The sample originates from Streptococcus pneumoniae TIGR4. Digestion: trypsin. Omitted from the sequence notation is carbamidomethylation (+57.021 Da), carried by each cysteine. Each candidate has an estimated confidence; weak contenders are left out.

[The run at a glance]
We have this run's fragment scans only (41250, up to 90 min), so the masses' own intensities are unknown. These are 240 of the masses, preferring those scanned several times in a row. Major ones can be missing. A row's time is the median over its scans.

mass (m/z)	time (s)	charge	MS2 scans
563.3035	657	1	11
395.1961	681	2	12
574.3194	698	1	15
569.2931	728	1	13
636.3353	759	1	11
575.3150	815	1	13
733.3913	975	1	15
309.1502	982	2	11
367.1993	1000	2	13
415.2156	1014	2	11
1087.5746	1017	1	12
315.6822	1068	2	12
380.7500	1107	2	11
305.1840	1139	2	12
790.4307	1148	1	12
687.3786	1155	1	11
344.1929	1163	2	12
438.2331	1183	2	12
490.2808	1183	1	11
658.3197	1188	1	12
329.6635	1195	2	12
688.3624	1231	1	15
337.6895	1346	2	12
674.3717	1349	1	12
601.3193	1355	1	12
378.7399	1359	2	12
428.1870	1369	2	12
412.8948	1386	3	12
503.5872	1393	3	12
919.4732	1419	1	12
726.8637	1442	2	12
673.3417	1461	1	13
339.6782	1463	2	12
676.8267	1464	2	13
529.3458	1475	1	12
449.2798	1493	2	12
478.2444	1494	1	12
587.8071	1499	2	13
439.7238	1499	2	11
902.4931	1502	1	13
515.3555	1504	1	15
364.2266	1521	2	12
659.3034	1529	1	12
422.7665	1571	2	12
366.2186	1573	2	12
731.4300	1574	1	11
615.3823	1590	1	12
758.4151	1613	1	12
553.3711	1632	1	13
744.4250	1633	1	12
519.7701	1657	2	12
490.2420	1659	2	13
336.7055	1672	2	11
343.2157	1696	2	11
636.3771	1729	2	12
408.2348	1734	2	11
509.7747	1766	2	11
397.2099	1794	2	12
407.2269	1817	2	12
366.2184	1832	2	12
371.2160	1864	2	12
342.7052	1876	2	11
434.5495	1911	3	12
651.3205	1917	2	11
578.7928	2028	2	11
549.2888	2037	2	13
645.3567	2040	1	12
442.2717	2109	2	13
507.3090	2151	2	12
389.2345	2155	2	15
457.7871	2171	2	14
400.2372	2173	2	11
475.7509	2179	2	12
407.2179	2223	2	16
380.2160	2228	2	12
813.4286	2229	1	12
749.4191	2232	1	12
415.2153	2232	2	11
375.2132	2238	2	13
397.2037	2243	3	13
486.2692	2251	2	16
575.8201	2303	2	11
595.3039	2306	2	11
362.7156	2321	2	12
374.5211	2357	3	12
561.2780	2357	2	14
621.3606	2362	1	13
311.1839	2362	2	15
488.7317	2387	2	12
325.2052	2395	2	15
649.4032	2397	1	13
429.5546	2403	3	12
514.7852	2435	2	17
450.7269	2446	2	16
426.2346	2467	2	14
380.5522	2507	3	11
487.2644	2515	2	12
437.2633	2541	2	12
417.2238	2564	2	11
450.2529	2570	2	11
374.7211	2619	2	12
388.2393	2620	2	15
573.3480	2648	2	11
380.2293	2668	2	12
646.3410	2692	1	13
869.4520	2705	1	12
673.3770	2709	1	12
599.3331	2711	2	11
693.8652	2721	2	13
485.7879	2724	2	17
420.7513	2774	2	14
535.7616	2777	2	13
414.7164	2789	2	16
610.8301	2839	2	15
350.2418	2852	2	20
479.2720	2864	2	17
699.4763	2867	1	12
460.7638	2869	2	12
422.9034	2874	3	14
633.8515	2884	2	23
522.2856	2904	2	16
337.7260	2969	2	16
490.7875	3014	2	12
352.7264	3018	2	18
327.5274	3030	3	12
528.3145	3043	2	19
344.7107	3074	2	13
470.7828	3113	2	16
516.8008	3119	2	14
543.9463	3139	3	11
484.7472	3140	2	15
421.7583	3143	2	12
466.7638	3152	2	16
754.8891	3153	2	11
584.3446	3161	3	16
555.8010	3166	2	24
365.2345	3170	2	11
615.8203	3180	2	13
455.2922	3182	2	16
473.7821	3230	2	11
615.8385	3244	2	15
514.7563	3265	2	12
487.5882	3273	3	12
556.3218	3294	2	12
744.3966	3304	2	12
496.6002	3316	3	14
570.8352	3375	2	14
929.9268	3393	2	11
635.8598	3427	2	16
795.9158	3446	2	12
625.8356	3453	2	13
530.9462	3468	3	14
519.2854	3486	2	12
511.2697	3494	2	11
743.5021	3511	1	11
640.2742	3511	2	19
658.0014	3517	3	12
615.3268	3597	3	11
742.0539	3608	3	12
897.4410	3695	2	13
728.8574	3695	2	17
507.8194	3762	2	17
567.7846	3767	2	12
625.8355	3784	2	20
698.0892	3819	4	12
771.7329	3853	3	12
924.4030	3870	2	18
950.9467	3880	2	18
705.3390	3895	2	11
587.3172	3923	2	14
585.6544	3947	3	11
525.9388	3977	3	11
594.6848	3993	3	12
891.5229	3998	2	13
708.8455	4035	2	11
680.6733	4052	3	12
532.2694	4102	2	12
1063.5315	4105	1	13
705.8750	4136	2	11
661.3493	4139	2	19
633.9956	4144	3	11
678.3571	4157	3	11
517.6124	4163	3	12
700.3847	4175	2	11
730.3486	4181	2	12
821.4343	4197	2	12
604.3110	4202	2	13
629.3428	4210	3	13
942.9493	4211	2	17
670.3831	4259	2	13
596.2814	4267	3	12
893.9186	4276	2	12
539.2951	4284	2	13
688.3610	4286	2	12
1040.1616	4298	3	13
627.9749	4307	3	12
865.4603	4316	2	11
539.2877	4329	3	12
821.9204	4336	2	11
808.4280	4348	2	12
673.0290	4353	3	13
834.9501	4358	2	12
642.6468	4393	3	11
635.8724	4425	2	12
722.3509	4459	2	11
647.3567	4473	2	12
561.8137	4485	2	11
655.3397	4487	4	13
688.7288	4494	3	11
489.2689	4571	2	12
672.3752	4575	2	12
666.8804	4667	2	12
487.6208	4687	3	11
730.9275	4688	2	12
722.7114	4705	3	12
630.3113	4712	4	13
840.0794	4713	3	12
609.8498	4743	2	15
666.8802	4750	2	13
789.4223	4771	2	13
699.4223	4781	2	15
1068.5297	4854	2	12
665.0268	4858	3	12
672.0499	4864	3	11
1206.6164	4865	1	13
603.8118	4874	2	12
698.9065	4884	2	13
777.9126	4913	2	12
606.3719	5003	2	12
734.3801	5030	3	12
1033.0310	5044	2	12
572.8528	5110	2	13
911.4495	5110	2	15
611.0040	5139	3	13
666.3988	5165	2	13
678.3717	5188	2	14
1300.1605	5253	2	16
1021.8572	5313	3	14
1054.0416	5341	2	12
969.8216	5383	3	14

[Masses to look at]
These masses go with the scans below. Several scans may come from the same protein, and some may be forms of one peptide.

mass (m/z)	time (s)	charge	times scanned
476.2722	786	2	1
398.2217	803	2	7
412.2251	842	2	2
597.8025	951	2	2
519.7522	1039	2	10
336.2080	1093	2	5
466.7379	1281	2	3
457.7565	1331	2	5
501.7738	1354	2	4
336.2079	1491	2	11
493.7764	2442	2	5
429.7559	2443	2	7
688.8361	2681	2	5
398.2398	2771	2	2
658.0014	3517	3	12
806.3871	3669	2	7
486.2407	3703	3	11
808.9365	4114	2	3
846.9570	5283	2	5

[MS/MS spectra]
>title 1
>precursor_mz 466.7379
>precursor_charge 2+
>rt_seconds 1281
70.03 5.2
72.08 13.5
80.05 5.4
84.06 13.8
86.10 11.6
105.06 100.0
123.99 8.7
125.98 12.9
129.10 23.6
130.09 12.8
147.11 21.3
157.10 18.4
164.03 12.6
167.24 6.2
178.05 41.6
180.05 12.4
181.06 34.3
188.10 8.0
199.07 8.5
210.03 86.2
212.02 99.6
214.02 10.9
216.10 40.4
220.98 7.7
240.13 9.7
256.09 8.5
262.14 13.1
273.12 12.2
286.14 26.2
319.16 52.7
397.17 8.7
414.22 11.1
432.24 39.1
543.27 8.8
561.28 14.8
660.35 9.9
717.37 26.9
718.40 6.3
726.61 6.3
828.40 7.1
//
Putative IDs:
1) SQGVEIGDK: very strong
From: DNA-directed RNA polymerase subunit beta' (rpoC, Q97NQ8)
Fragment assignments: 147.11 (y1) | 262.14 (y2) | 319.16 (y3) | 432.24 (y4) | 561.28 (y5) | 660.35 (y6) | 717.37 (y7) | 216.10 (b2) | 273.12 (b3) | 129.10 (y1-H2O) | 130.09 (y1-NH3) | 543.27 (y5-H2O) | 828.40 (y8-NH3) | 414.22 (y8-H2O 2+) | 199.07 (b2-NH3) | 256.09 (b3-NH3) | 188.10 (a2) | 286.14 (int. GVE) | 72.08 (Imm-V) | 86.10 (Imm-L/I)

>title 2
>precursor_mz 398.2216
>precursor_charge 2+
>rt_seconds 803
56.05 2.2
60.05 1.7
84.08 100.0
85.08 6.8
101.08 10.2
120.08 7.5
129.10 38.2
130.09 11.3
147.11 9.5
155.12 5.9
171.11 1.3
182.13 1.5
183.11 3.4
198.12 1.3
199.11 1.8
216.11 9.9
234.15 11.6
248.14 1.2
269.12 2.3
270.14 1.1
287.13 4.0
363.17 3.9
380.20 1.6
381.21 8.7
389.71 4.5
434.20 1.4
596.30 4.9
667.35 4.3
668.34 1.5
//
Putative IDs:
1) KASQFSK: very strong
From: Small ribosomal subunit protein uS9 (rpsI, Q97SN4)
Fragment assignments: 147.11 (y1) | 234.15 (y2) | 381.21 (y3) | 596.30 (y5) | 667.35 (y6) | 129.10 (y1-H2O) | 182.13 (b2-H2O) | 183.11 (b2-NH3) | 270.14 (b3-NH3) | 389.71 (prec-NH3 2+) | 363.17 (int. SQF) | 60.05 (Imm-S) | 84.08 (Imm-K-NH3) | 120.08 (Imm-F)

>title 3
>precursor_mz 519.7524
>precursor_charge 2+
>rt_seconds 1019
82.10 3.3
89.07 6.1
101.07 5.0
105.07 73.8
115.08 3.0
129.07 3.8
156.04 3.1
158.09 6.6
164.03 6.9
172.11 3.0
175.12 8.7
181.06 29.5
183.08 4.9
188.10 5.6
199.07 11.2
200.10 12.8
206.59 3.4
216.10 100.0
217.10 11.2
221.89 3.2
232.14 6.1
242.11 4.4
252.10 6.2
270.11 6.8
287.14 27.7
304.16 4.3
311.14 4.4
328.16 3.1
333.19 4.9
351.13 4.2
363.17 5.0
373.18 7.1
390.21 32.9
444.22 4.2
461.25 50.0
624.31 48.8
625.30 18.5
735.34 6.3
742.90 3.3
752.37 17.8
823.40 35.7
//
Putative IDs:
1) SQAQYAGTGR: very strong
From: Small ribosomal subunit protein uS9 (rpsI, Q97SN4)
Fragment assignments: 175.12 (y1) | 232.14 (y2) | 333.19 (y3) | 390.21 (y4) | 461.25 (y5) | 624.31 (y6) | 752.37 (y7) | 823.40 (y8) | 216.10 (b2) | 287.14 (b3) | 158.09 (y1-NH3) | 373.18 (y4-NH3) | 444.22 (y5-NH3) | 735.34 (y7-NH3) | 199.07 (b2-NH3) | 270.11 (b3-NH3) | 188.10 (a2) | 129.07 (int. AG) | 200.10 (int. QA) | 328.16 (int. QAQ) | 101.07 (Imm-Q)

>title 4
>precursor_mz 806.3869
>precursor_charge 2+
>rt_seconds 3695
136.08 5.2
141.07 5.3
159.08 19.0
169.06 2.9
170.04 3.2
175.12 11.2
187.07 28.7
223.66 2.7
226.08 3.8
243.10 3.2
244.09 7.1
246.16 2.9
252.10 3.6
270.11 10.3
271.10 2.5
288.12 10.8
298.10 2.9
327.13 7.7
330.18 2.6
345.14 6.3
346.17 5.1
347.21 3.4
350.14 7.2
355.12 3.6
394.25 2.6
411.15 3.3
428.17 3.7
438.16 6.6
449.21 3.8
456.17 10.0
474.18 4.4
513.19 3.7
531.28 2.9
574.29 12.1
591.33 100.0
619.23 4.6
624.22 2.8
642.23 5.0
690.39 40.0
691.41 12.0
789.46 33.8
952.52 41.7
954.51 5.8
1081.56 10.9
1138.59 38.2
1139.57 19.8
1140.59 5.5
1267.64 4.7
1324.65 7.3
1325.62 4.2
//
Putative IDs:
1) GETGEGEYVVPFTAR: very strong
From: DNA-directed RNA polymerase subunit beta' (rpoC, Q97NQ8)
Fragment assignments: 175.12 (y1) | 246.16 (y2) | 347.21 (y3) | 591.33 (y5) | 690.39 (y6) | 789.46 (y7) | 952.52 (y8) | 1081.56 (y9) | 1138.59 (y10) | 1267.64 (y11) | 1324.65 (y12) | 187.07 (b2) | 288.12 (b3) | 345.14 (b4) | 474.18 (b5) | 330.18 (y3-NH3) | 574.29 (y5-NH3) | 169.06 (b2-H2O) | 270.11 (b3-H2O) | 327.13 (b4-H2O) | 456.17 (b5-H2O) | 513.19 (b6-H2O) | 642.23 (b7-H2O) | 159.08 (a2) | 226.08 (int. GEG-H2O) | 244.09 (int. GEG) | 346.17 (int. PFT) | 136.08 (Imm-Y)

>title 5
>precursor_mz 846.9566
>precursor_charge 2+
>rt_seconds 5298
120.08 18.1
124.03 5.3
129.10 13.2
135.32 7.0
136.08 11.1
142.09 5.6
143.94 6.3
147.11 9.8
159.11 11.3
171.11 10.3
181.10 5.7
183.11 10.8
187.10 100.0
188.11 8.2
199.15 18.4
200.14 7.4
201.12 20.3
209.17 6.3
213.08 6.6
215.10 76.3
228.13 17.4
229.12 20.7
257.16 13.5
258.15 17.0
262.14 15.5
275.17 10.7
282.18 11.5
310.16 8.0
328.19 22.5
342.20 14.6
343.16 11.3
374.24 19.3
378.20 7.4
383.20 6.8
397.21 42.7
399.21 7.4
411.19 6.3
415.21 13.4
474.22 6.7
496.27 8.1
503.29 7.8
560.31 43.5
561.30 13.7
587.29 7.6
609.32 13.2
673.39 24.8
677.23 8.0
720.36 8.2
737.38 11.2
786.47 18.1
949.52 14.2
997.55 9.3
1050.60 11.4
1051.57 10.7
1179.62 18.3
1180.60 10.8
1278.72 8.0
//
Putative IDs:
1) DVLSVETYLLGEVQK: very strong
From: DNA-directed RNA polymerase subunit beta' (rpoC, Q97NQ8)
Fragment assignments: 147.11 (y1) | 275.17 (y2) | 374.24 (y3) | 503.29 (y4) | 560.31 (y5) | 673.39 (y6) | 786.47 (y7) | 949.52 (y8) | 1050.60 (y9) | 1179.62 (y10) | 215.10 (b2) | 328.19 (b3) | 415.21 (b4) | 129.10 (y1-H2O) | 257.16 (y2-H2O) | 258.15 (y2-NH3) | 397.21 (b4-H2O) | 496.27 (b5-H2O) | 171.11 (int. LG) | 183.11 (int. LS-H2O) | 200.14 (int. VQ-CO) | 201.12 (int. LS) | 228.13 (int. VQ) | 229.12 (int. VE) | 136.08 (Imm-Y)

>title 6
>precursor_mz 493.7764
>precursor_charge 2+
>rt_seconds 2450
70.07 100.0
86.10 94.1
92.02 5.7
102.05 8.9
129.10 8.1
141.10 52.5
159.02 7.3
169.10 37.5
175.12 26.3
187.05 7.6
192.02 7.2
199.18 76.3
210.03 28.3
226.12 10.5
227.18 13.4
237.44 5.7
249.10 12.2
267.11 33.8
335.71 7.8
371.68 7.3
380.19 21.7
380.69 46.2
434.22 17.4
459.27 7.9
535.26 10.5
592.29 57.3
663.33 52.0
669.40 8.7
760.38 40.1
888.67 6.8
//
Putative IDs:
1) IIPAGTGMAR: very strong
From: DNA-directed RNA polymerase subunit beta' (rpoC, Q97NQ8)
Fragment assignments: 175.12 (y1) | 434.22 (y4) | 535.26 (y5) | 592.29 (y6) | 663.33 (y7) | 760.38 (y8) | 380.69 (y8 2+) | 227.18 (b2) | 199.18 (a2) | 141.10 (int. PA-CO) | 169.10 (int. PA) | 226.12 (int. PAG) | 70.07 (Imm-P) | 86.10 (Imm-L/I)

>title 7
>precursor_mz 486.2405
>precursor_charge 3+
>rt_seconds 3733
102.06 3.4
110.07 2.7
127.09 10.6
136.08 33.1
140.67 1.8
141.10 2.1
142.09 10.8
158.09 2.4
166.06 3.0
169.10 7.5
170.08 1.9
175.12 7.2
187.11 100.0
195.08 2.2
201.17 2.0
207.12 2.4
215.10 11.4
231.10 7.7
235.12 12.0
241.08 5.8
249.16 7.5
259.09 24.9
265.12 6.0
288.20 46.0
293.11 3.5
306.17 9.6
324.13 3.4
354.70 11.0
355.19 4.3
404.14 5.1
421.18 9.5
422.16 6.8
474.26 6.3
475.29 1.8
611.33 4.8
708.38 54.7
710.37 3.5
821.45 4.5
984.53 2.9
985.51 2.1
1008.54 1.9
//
Putative IDs:
1) DVEEYIPHADLR: very strong
From: Small ribosomal subunit protein uS9 (rpsI, Q97SN4)
Fragment assignments: 175.12 (y1) | 288.20 (y2) | 474.26 (y4) | 611.33 (y5) | 306.17 (y5 2+) | 708.38 (y6) | 354.70 (y6 2+) | 821.45 (y7) | 984.53 (y8) | 215.10 (b2) | 158.09 (y1-NH3) | 187.11 (a2) | 207.12 (int. PH-CO) | 231.10 (int. EE-CO) | 235.12 (int. PH) | 241.08 (int. EE-H2O) | 259.09 (int. EE) | 265.12 (int. EY-CO) | 293.11 (int. EY) | 324.13 (int. HAD) | 404.14 (int. EEY-H2O) | 422.16 (int. EEY) | 102.06 (Imm-E) | 110.07 (Imm-H) | 136.08 (Imm-Y)

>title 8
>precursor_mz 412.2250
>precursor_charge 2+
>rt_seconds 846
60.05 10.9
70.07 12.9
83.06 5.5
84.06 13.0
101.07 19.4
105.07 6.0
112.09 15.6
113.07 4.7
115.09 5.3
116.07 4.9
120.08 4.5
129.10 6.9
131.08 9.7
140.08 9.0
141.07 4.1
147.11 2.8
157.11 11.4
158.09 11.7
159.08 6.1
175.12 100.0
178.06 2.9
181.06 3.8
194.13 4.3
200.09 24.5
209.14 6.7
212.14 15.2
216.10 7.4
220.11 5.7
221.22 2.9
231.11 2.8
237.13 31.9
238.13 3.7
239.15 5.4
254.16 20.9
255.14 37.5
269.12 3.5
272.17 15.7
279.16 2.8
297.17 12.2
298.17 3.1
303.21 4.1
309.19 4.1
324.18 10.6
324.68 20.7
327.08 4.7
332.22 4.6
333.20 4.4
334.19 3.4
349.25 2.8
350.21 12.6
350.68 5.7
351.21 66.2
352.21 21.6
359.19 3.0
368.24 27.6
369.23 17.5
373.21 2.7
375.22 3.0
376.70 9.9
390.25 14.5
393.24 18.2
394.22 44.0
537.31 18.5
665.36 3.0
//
Putative IDs:
1) ASQFSKR: very strong
From: Small ribosomal subunit protein uS9 (rpsI, Q97SN4)
Fragment assignments: 175.12 (y1) | 303.21 (y2) | 390.25 (y3) | 537.31 (y4) | 376.70 (y6 2+) | 159.08 (b2) | 157.11 (y1-H2O) | 158.09 (y1-NH3) | 373.21 (y3-NH3) | 324.18 (y5-H2O 2+) | 324.68 (y5-NH3 2+) | 141.07 (b2-H2O) | 131.08 (a2) | 101.07 (Imm-Q) | 112.09 (Imm-R-NH3) | 120.08 (Imm-F)

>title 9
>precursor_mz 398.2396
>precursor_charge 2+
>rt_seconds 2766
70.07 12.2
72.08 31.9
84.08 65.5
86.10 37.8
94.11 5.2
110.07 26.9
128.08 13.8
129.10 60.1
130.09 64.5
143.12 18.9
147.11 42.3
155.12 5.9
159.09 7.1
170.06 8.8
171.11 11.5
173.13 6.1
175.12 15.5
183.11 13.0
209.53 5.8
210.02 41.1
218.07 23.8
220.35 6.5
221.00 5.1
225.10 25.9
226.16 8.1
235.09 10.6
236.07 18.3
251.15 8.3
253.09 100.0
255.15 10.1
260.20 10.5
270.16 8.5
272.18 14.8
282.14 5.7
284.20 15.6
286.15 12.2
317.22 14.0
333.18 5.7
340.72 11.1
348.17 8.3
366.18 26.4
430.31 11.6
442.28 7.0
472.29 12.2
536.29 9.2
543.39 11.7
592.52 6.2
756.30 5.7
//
Putative IDs:
1) DHLLGLK: very strong
From: DNA-directed RNA polymerase subunit beta' (rpoC, Q97NQ8)
Fragment assignments: 147.11 (y1) | 260.20 (y2) | 317.22 (y3) | 430.31 (y4) | 543.39 (y5) | 340.72 (y6 2+) | 253.09 (b2) | 366.18 (b3) | 536.29 (b5) | 129.10 (y1-H2O) | 130.09 (y1-NH3) | 235.09 (b2-H2O) | 348.17 (b3-H2O) | 225.10 (a2) | 143.12 (int. LG-CO) | 171.11 (int. LG) | 251.15 (int. HL) | 284.20 (int. LLG) | 84.08 (Imm-K-NH3) | 86.10 (Imm-L/I) | 110.07 (Imm-H)

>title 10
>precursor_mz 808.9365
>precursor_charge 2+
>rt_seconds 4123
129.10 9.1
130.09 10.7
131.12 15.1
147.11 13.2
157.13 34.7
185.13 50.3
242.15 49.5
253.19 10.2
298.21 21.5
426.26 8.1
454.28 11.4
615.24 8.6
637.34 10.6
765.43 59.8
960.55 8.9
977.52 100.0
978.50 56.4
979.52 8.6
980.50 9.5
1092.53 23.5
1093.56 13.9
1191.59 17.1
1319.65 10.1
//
Putative IDs:
1) ALLQVDPDFRDSLK: very strong
From: Small ribosomal subunit protein uS9 (rpsI, Q97SN4)
Fragment assignments: 147.11 (y1) | 765.43 (y6) | 977.52 (y8) | 1092.53 (y9) | 1191.59 (y10) | 1319.65 (y11) | 185.13 (b2) | 298.21 (b3) | 129.10 (y1-H2O) | 130.09 (y1-NH3) | 157.13 (a2) | 242.15 (int. LQ)

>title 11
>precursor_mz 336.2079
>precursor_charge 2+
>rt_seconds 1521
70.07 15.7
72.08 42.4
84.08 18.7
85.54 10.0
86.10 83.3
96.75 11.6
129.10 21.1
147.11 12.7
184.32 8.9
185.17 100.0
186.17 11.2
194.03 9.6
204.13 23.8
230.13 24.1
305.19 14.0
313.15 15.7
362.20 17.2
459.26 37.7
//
Putative IDs:
1) LVPGTGK: strong
From: Small ribosomal subunit protein uS9 (rpsI, Q97SN4)
Fragment assignments: 147.11 (y1) | 204.13 (y2) | 305.19 (y3) | 362.20 (y4) | 459.26 (y5) | 230.13 (y5 2+) | 129.10 (y1-H2O) | 185.17 (a2) | 313.15 (int. PGTG) | 70.07 (Imm-P) | 72.08 (Imm-V) | 84.08 (Imm-K-NH3) | 86.10 (Imm-L/I)

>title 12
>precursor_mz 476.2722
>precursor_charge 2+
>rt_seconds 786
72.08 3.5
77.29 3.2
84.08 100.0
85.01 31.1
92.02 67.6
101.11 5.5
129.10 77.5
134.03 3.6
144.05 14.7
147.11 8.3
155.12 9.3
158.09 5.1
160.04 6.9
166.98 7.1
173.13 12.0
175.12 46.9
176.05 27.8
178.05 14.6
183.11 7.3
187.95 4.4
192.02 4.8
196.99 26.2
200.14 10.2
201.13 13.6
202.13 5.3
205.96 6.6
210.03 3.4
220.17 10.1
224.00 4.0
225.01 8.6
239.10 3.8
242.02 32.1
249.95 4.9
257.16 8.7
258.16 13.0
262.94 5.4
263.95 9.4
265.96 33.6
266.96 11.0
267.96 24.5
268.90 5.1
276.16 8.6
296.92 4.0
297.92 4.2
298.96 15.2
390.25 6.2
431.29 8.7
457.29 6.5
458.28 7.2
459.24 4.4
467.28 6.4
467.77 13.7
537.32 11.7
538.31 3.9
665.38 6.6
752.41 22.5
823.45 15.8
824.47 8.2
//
Against scan 8, the neutral mass is about 128.09 Da heavier. The peaks in common include scan 8's y1, y3 and y4.
Putative IDs:
1) KASQFSKR: very strong
From: Small ribosomal subunit protein uS9 (rpsI, Q97SN4)
Fragment assignments: 175.12 (y1) | 390.25 (y3) | 537.32 (y4) | 665.38 (y5) | 752.41 (y6) | 823.45 (y7) | 200.14 (b2) | 158.09 (y1-NH3) | 183.11 (b2-NH3) | 101.11 (a1) | 467.28 (prec-H2O 2+) | 467.77 (prec-NH3 2+) | 84.08 (Imm-K-NH3)

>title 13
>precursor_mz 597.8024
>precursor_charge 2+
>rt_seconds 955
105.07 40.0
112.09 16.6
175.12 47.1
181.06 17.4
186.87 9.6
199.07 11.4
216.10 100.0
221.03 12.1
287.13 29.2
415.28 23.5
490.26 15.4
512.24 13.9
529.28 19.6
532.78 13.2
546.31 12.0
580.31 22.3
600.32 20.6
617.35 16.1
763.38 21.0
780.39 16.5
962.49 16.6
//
Compared with scan 3, the neutral mass is about 156.10 Da heavier. The peaks in common include that scan's b2, b3 and y1. Shifted by that mass: that scan's y4 to 546.31 (y5 here), y5 to 617.35 (y6 here).
Putative IDs:
1) SQAQYAGTGRR: very strong
From: Small ribosomal subunit protein uS9 (rpsI, Q97SN4)
Fragment assignments: 175.12 (y1) | 546.31 (y5) | 617.35 (y6) | 490.26 (y9 2+) | 216.10 (b2) | 287.13 (b3) | 529.28 (y5-NH3) | 600.32 (y6-NH3) | 763.38 (y7-NH3) | 962.49 (y9-NH3) | 199.07 (b2-NH3) | 112.09 (Imm-R-NH3)

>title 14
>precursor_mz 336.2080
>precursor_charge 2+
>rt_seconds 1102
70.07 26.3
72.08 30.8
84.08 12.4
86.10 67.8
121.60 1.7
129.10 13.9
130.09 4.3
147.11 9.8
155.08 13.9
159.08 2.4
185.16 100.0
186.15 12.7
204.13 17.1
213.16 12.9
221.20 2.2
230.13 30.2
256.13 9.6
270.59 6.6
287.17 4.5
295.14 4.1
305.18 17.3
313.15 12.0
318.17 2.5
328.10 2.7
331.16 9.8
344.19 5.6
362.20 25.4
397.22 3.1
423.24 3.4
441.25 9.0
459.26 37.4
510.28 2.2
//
The same precursor as scan 11, but 7 min earlier. The peaks in common include scan 11's y1, y2, y3, y4, y5 and y5 2+.
Putative IDs:
1) LVPGTGK: strong
From: Small ribosomal subunit protein uS9 (rpsI, Q97SN4)
Fragment assignments: 147.11 (y1) | 204.13 (y2) | 305.18 (y3) | 362.20 (y4) | 459.26 (y5) | 230.13 (y5 2+) | 213.16 (b2) | 129.10 (y1-H2O) | 130.09 (y1-NH3) | 287.17 (y3-H2O) | 344.19 (y4-H2O) | 441.25 (y5-H2O) | 185.16 (a2) | 155.08 (int. PG) | 256.13 (int. PGT) | 313.15 (int. PGTG) | 70.07 (Imm-P) | 72.08 (Imm-V) | 84.08 (Imm-K-NH3) | 86.10 (Imm-L/I)

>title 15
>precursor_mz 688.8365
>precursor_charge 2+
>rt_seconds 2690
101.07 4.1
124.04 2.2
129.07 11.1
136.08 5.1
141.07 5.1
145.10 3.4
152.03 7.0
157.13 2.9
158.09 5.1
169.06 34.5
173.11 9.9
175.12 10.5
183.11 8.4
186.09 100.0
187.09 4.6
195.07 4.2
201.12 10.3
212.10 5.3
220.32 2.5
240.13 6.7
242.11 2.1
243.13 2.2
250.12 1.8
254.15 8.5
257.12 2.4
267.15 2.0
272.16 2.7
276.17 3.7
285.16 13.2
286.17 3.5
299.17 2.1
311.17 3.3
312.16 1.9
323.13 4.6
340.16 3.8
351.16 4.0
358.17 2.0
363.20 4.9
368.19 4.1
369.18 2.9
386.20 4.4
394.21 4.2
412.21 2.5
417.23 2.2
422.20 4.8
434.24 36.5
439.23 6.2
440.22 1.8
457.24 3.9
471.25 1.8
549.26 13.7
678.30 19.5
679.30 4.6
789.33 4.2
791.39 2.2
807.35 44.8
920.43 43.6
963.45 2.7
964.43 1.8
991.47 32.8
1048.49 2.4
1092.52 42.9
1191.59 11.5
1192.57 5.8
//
Putative IDs:
1) GQVTAIEEDASTR: very strong
From: DNA-directed RNA polymerase subunit beta' (rpoC, Q97NQ8)
Fragment assignments: 175.12 (y1) | 276.17 (y2) | 363.20 (y3) | 434.24 (y4) | 549.26 (y5) | 678.30 (y6) | 807.35 (y7) | 920.43 (y8) | 991.47 (y9) | 1092.52 (y10) | 1191.59 (y11) | 186.09 (b2) | 285.16 (b3) | 386.20 (b4) | 457.24 (b5) | 789.33 (y7-H2O) | 169.06 (b2-NH3) | 267.15 (b3-H2O) | 368.19 (b4-H2O) | 369.18 (b4-NH3) | 439.23 (b5-H2O) | 158.09 (a2) | 183.11 (int. VT-H2O) | 201.12 (int. VT) | 243.13 (int. IE) | 101.07 (Imm-Q) | 187.09 (b2 isotope)

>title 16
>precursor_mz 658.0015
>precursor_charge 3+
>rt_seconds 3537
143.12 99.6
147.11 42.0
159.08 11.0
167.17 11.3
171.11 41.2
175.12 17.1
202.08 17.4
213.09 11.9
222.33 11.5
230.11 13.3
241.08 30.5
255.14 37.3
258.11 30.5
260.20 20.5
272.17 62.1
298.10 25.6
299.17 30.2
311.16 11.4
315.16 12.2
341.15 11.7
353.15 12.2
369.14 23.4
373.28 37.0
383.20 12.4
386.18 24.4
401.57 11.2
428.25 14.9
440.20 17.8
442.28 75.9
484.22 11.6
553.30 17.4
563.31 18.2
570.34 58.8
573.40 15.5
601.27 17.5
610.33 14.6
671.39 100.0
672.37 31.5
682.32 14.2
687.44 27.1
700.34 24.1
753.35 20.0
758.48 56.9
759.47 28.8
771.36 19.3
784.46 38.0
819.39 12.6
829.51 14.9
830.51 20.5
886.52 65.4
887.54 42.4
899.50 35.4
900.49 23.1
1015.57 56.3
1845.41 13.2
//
Putative IDs:
1) TFHTGGVASNTDITQGLPR: very strong
From: DNA-directed RNA polymerase subunit beta' (rpoC, Q97NQ8)
Fragment assignments: 175.12 (y1) | 272.17 (y2) | 442.28 (y4) | 570.34 (y5) | 671.39 (y6) | 784.46 (y7) | 899.50 (y8) | 386.18 (b3) | 601.27 (b6) | 700.34 (b7) | 255.14 (y2-NH3) | 553.30 (y5-NH3) | 682.32 (b7-H2O) | 315.16 (int. TGGV) | 353.15 (int. HTGG)
Probable second peptide in the scan: GIQEGAANSILIK, 2+, precursor 657.38. Ions: 147.11 (y1) | 171.11 (b2) | 260.20 (y2) | 299.17 (b3) | 373.28 (y3) | 573.40 (y5) | 758.48 (y7) | 829.51 (y8)

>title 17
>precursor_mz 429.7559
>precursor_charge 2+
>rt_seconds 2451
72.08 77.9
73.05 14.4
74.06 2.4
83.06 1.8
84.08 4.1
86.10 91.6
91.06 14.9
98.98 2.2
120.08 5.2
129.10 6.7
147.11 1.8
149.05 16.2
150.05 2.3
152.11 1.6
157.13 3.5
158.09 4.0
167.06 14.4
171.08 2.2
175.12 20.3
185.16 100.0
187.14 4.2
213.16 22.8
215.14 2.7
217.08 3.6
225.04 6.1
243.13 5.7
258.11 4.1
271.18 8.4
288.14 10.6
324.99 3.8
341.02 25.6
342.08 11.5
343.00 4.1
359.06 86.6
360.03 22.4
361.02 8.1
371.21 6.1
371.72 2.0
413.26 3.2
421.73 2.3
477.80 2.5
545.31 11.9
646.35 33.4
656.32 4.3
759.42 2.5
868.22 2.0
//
Putative IDs:
1) VLTDAAIR: weak
From: DNA-directed RNA polymerase subunit beta' (rpoC, Q97NQ8), if the peptide is right
Fragment assignments: 175.12 (y1) | 545.31 (y5) | 646.35 (y6) | 213.16 (b2) | 158.09 (y1-NH3) | 271.18 (y2-NH3) | 413.26 (y4-NH3) | 371.21 (y7-H2O 2+) | 185.16 (a2) | 187.14 (int. LT-CO) | 215.14 (int. LT) | 217.08 (int. TD) | 258.11 (int. DAA) | 72.08 (Imm-V) | 74.06 (Imm-T) | 86.10 (Imm-L/I)

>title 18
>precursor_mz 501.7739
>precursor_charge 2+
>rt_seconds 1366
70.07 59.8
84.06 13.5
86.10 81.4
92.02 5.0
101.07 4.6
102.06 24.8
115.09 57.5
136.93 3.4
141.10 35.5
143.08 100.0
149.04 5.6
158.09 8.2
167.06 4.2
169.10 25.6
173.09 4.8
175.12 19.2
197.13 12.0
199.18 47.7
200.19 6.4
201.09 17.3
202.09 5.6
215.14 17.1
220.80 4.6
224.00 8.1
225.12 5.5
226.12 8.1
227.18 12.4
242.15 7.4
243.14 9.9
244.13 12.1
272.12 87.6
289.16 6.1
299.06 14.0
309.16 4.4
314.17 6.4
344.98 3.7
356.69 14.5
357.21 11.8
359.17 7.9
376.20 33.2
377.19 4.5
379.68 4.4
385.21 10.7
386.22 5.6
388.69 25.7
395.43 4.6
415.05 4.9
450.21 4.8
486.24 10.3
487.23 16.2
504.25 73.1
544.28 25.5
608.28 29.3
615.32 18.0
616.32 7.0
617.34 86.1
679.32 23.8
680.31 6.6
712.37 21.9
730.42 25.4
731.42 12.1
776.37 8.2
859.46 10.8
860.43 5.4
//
Putative IDs:
1) AAEIIQSNR selected as M+1: strong
From: ATP-dependent zinc metalloprotease FtsH (ftsH, O69076)
Fragment assignments: 175.12 (y1) | 289.16 (y2) | 376.20 (y3) | 504.25 (y4) | 617.34 (y5) | 730.42 (y6) | 859.46 (y7) | 143.08 (b2) | 272.12 (b3) | 385.21 (b4) | 158.09 (y1-NH3) | 359.17 (y3-NH3) | 486.24 (y4-H2O) | 487.23 (y4-NH3) | 115.09 (a2) | 244.13 (a3) | 357.21 (a4) | 173.09 (int. AE-CO) | 201.09 (int. AE) | 215.14 (int. EI-CO) | 225.12 (int. EI-H2O) | 243.14 (int. EI) | 314.17 (int. AEI) | 86.10 (Imm-L/I) | 101.07 (Imm-Q) | 102.06 (Imm-E)
Probable second peptide in the scan: IIPAGTGM[Oxidation]AR, 2+, precursor 501.77. Ions: 227.18 (b2) | 450.21 (y4) | 608.28 (y6) | 679.32 (y7) | 776.37 (y8)

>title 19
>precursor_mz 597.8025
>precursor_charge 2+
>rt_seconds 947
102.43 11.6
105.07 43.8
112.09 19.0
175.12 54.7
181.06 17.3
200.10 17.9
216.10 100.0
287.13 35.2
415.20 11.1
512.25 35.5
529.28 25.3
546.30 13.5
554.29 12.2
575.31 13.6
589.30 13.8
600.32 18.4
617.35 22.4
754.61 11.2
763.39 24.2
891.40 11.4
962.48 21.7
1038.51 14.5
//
The same precursor as scan 13 and at about the same time. The peaks in common include scan 13's b2, b3, y5 and y6.
Putative IDs:
1) SQAQYAGTGRR: very strong
From: Small ribosomal subunit protein uS9 (rpsI, Q97SN4)
Fragment assignments: 546.30 (y5) | 617.35 (y6) | 554.29 (y10 2+) | 216.10 (b2) | 287.13 (b3) | 415.20 (b4) | 529.28 (y5-NH3) | 600.32 (y6-NH3) | 763.39 (y7-NH3) | 962.48 (y9-NH3) | 589.30 (prec-NH3 2+) | 200.10 (int. QA) | 112.09 (Imm-R-NH3)

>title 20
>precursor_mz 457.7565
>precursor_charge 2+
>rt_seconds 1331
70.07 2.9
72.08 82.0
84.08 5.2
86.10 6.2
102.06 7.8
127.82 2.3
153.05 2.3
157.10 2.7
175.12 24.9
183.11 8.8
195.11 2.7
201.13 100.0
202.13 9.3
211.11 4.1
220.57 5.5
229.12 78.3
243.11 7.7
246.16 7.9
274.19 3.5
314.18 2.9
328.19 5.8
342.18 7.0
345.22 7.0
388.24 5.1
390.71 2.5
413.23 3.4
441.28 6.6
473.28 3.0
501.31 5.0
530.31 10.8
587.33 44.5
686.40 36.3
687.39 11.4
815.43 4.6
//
Putative IDs:
1) VEVGGQVAR: very strong
From: DNA-directed RNA polymerase subunit beta' (rpoC, Q97NQ8)
Fragment assignments: 175.12 (y1) | 246.16 (y2) | 345.22 (y3) | 473.28 (y4) | 530.31 (y5) | 587.33 (y6) | 686.40 (y7) | 815.43 (y8) | 229.12 (b2) | 328.19 (y3-NH3) | 211.11 (b2-H2O) | 201.13 (a2) | 157.10 (int. VG) | 243.11 (int. GGQ) | 342.18 (int. VGGQ) | 72.08 (Imm-V) | 102.06 (Imm-E) | 202.13 (a2 isotope)

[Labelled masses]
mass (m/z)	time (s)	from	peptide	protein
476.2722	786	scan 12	KASQFSKR	rpsI
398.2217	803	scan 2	KASQFSK	rpsI
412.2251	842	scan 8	ASQFSKR	rpsI
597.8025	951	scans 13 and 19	SQAQYAGTGRR	rpsI
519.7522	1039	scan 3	SQAQYAGTGR	rpsI
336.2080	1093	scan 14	LVPGTGK	rpsI
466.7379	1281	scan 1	SQGVEIGDK	rpoC
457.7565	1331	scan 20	VEVGGQVAR	rpoC
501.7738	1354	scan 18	AAEIIQSNR selected as M+1	ftsH
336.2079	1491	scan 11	LVPGTGK	rpsI
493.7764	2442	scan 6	IIPAGTGMAR	rpoC
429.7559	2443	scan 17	VLTDAAIR (uncertain)	rpoC, if the peptide is right
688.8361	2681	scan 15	GQVTAIEEDASTR	rpoC
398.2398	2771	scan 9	DHLLGLK	rpoC
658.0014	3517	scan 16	TFHTGGVASNTDITQGLPR	rpoC
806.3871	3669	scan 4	GETGEGEYVVPFTAR	rpoC
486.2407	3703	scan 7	DVEEYIPHADLR	rpsI
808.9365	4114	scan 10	ALLQVDPDFRDSLK	rpsI
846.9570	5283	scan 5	DVLSVETYLLGEVQK	rpoC

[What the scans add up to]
- Scans 1, 4, 5, 6, 9, 15, 16 and 20: 8 peptides of DNA-directed RNA polymerase subunit beta' (rpoC, Q97NQ8). These scans cover residues 938-956, 977-989, 997-1011, 1014-1022, 1041-1055, 1059-1067, 1158-1164 and 1172-1181 of its 1225 residues. Scan 17 may belong here too.
- Scans 2, 3, 7, 8, 10, 11, 12, 13, 14 and 19: 8 peptides of Small ribosomal subunit protein uS9 (rpsI, Q97SN4). These scans cover residues 2-12, 21-27, 34-45, 86-99 and 123-130 of its 130 residues.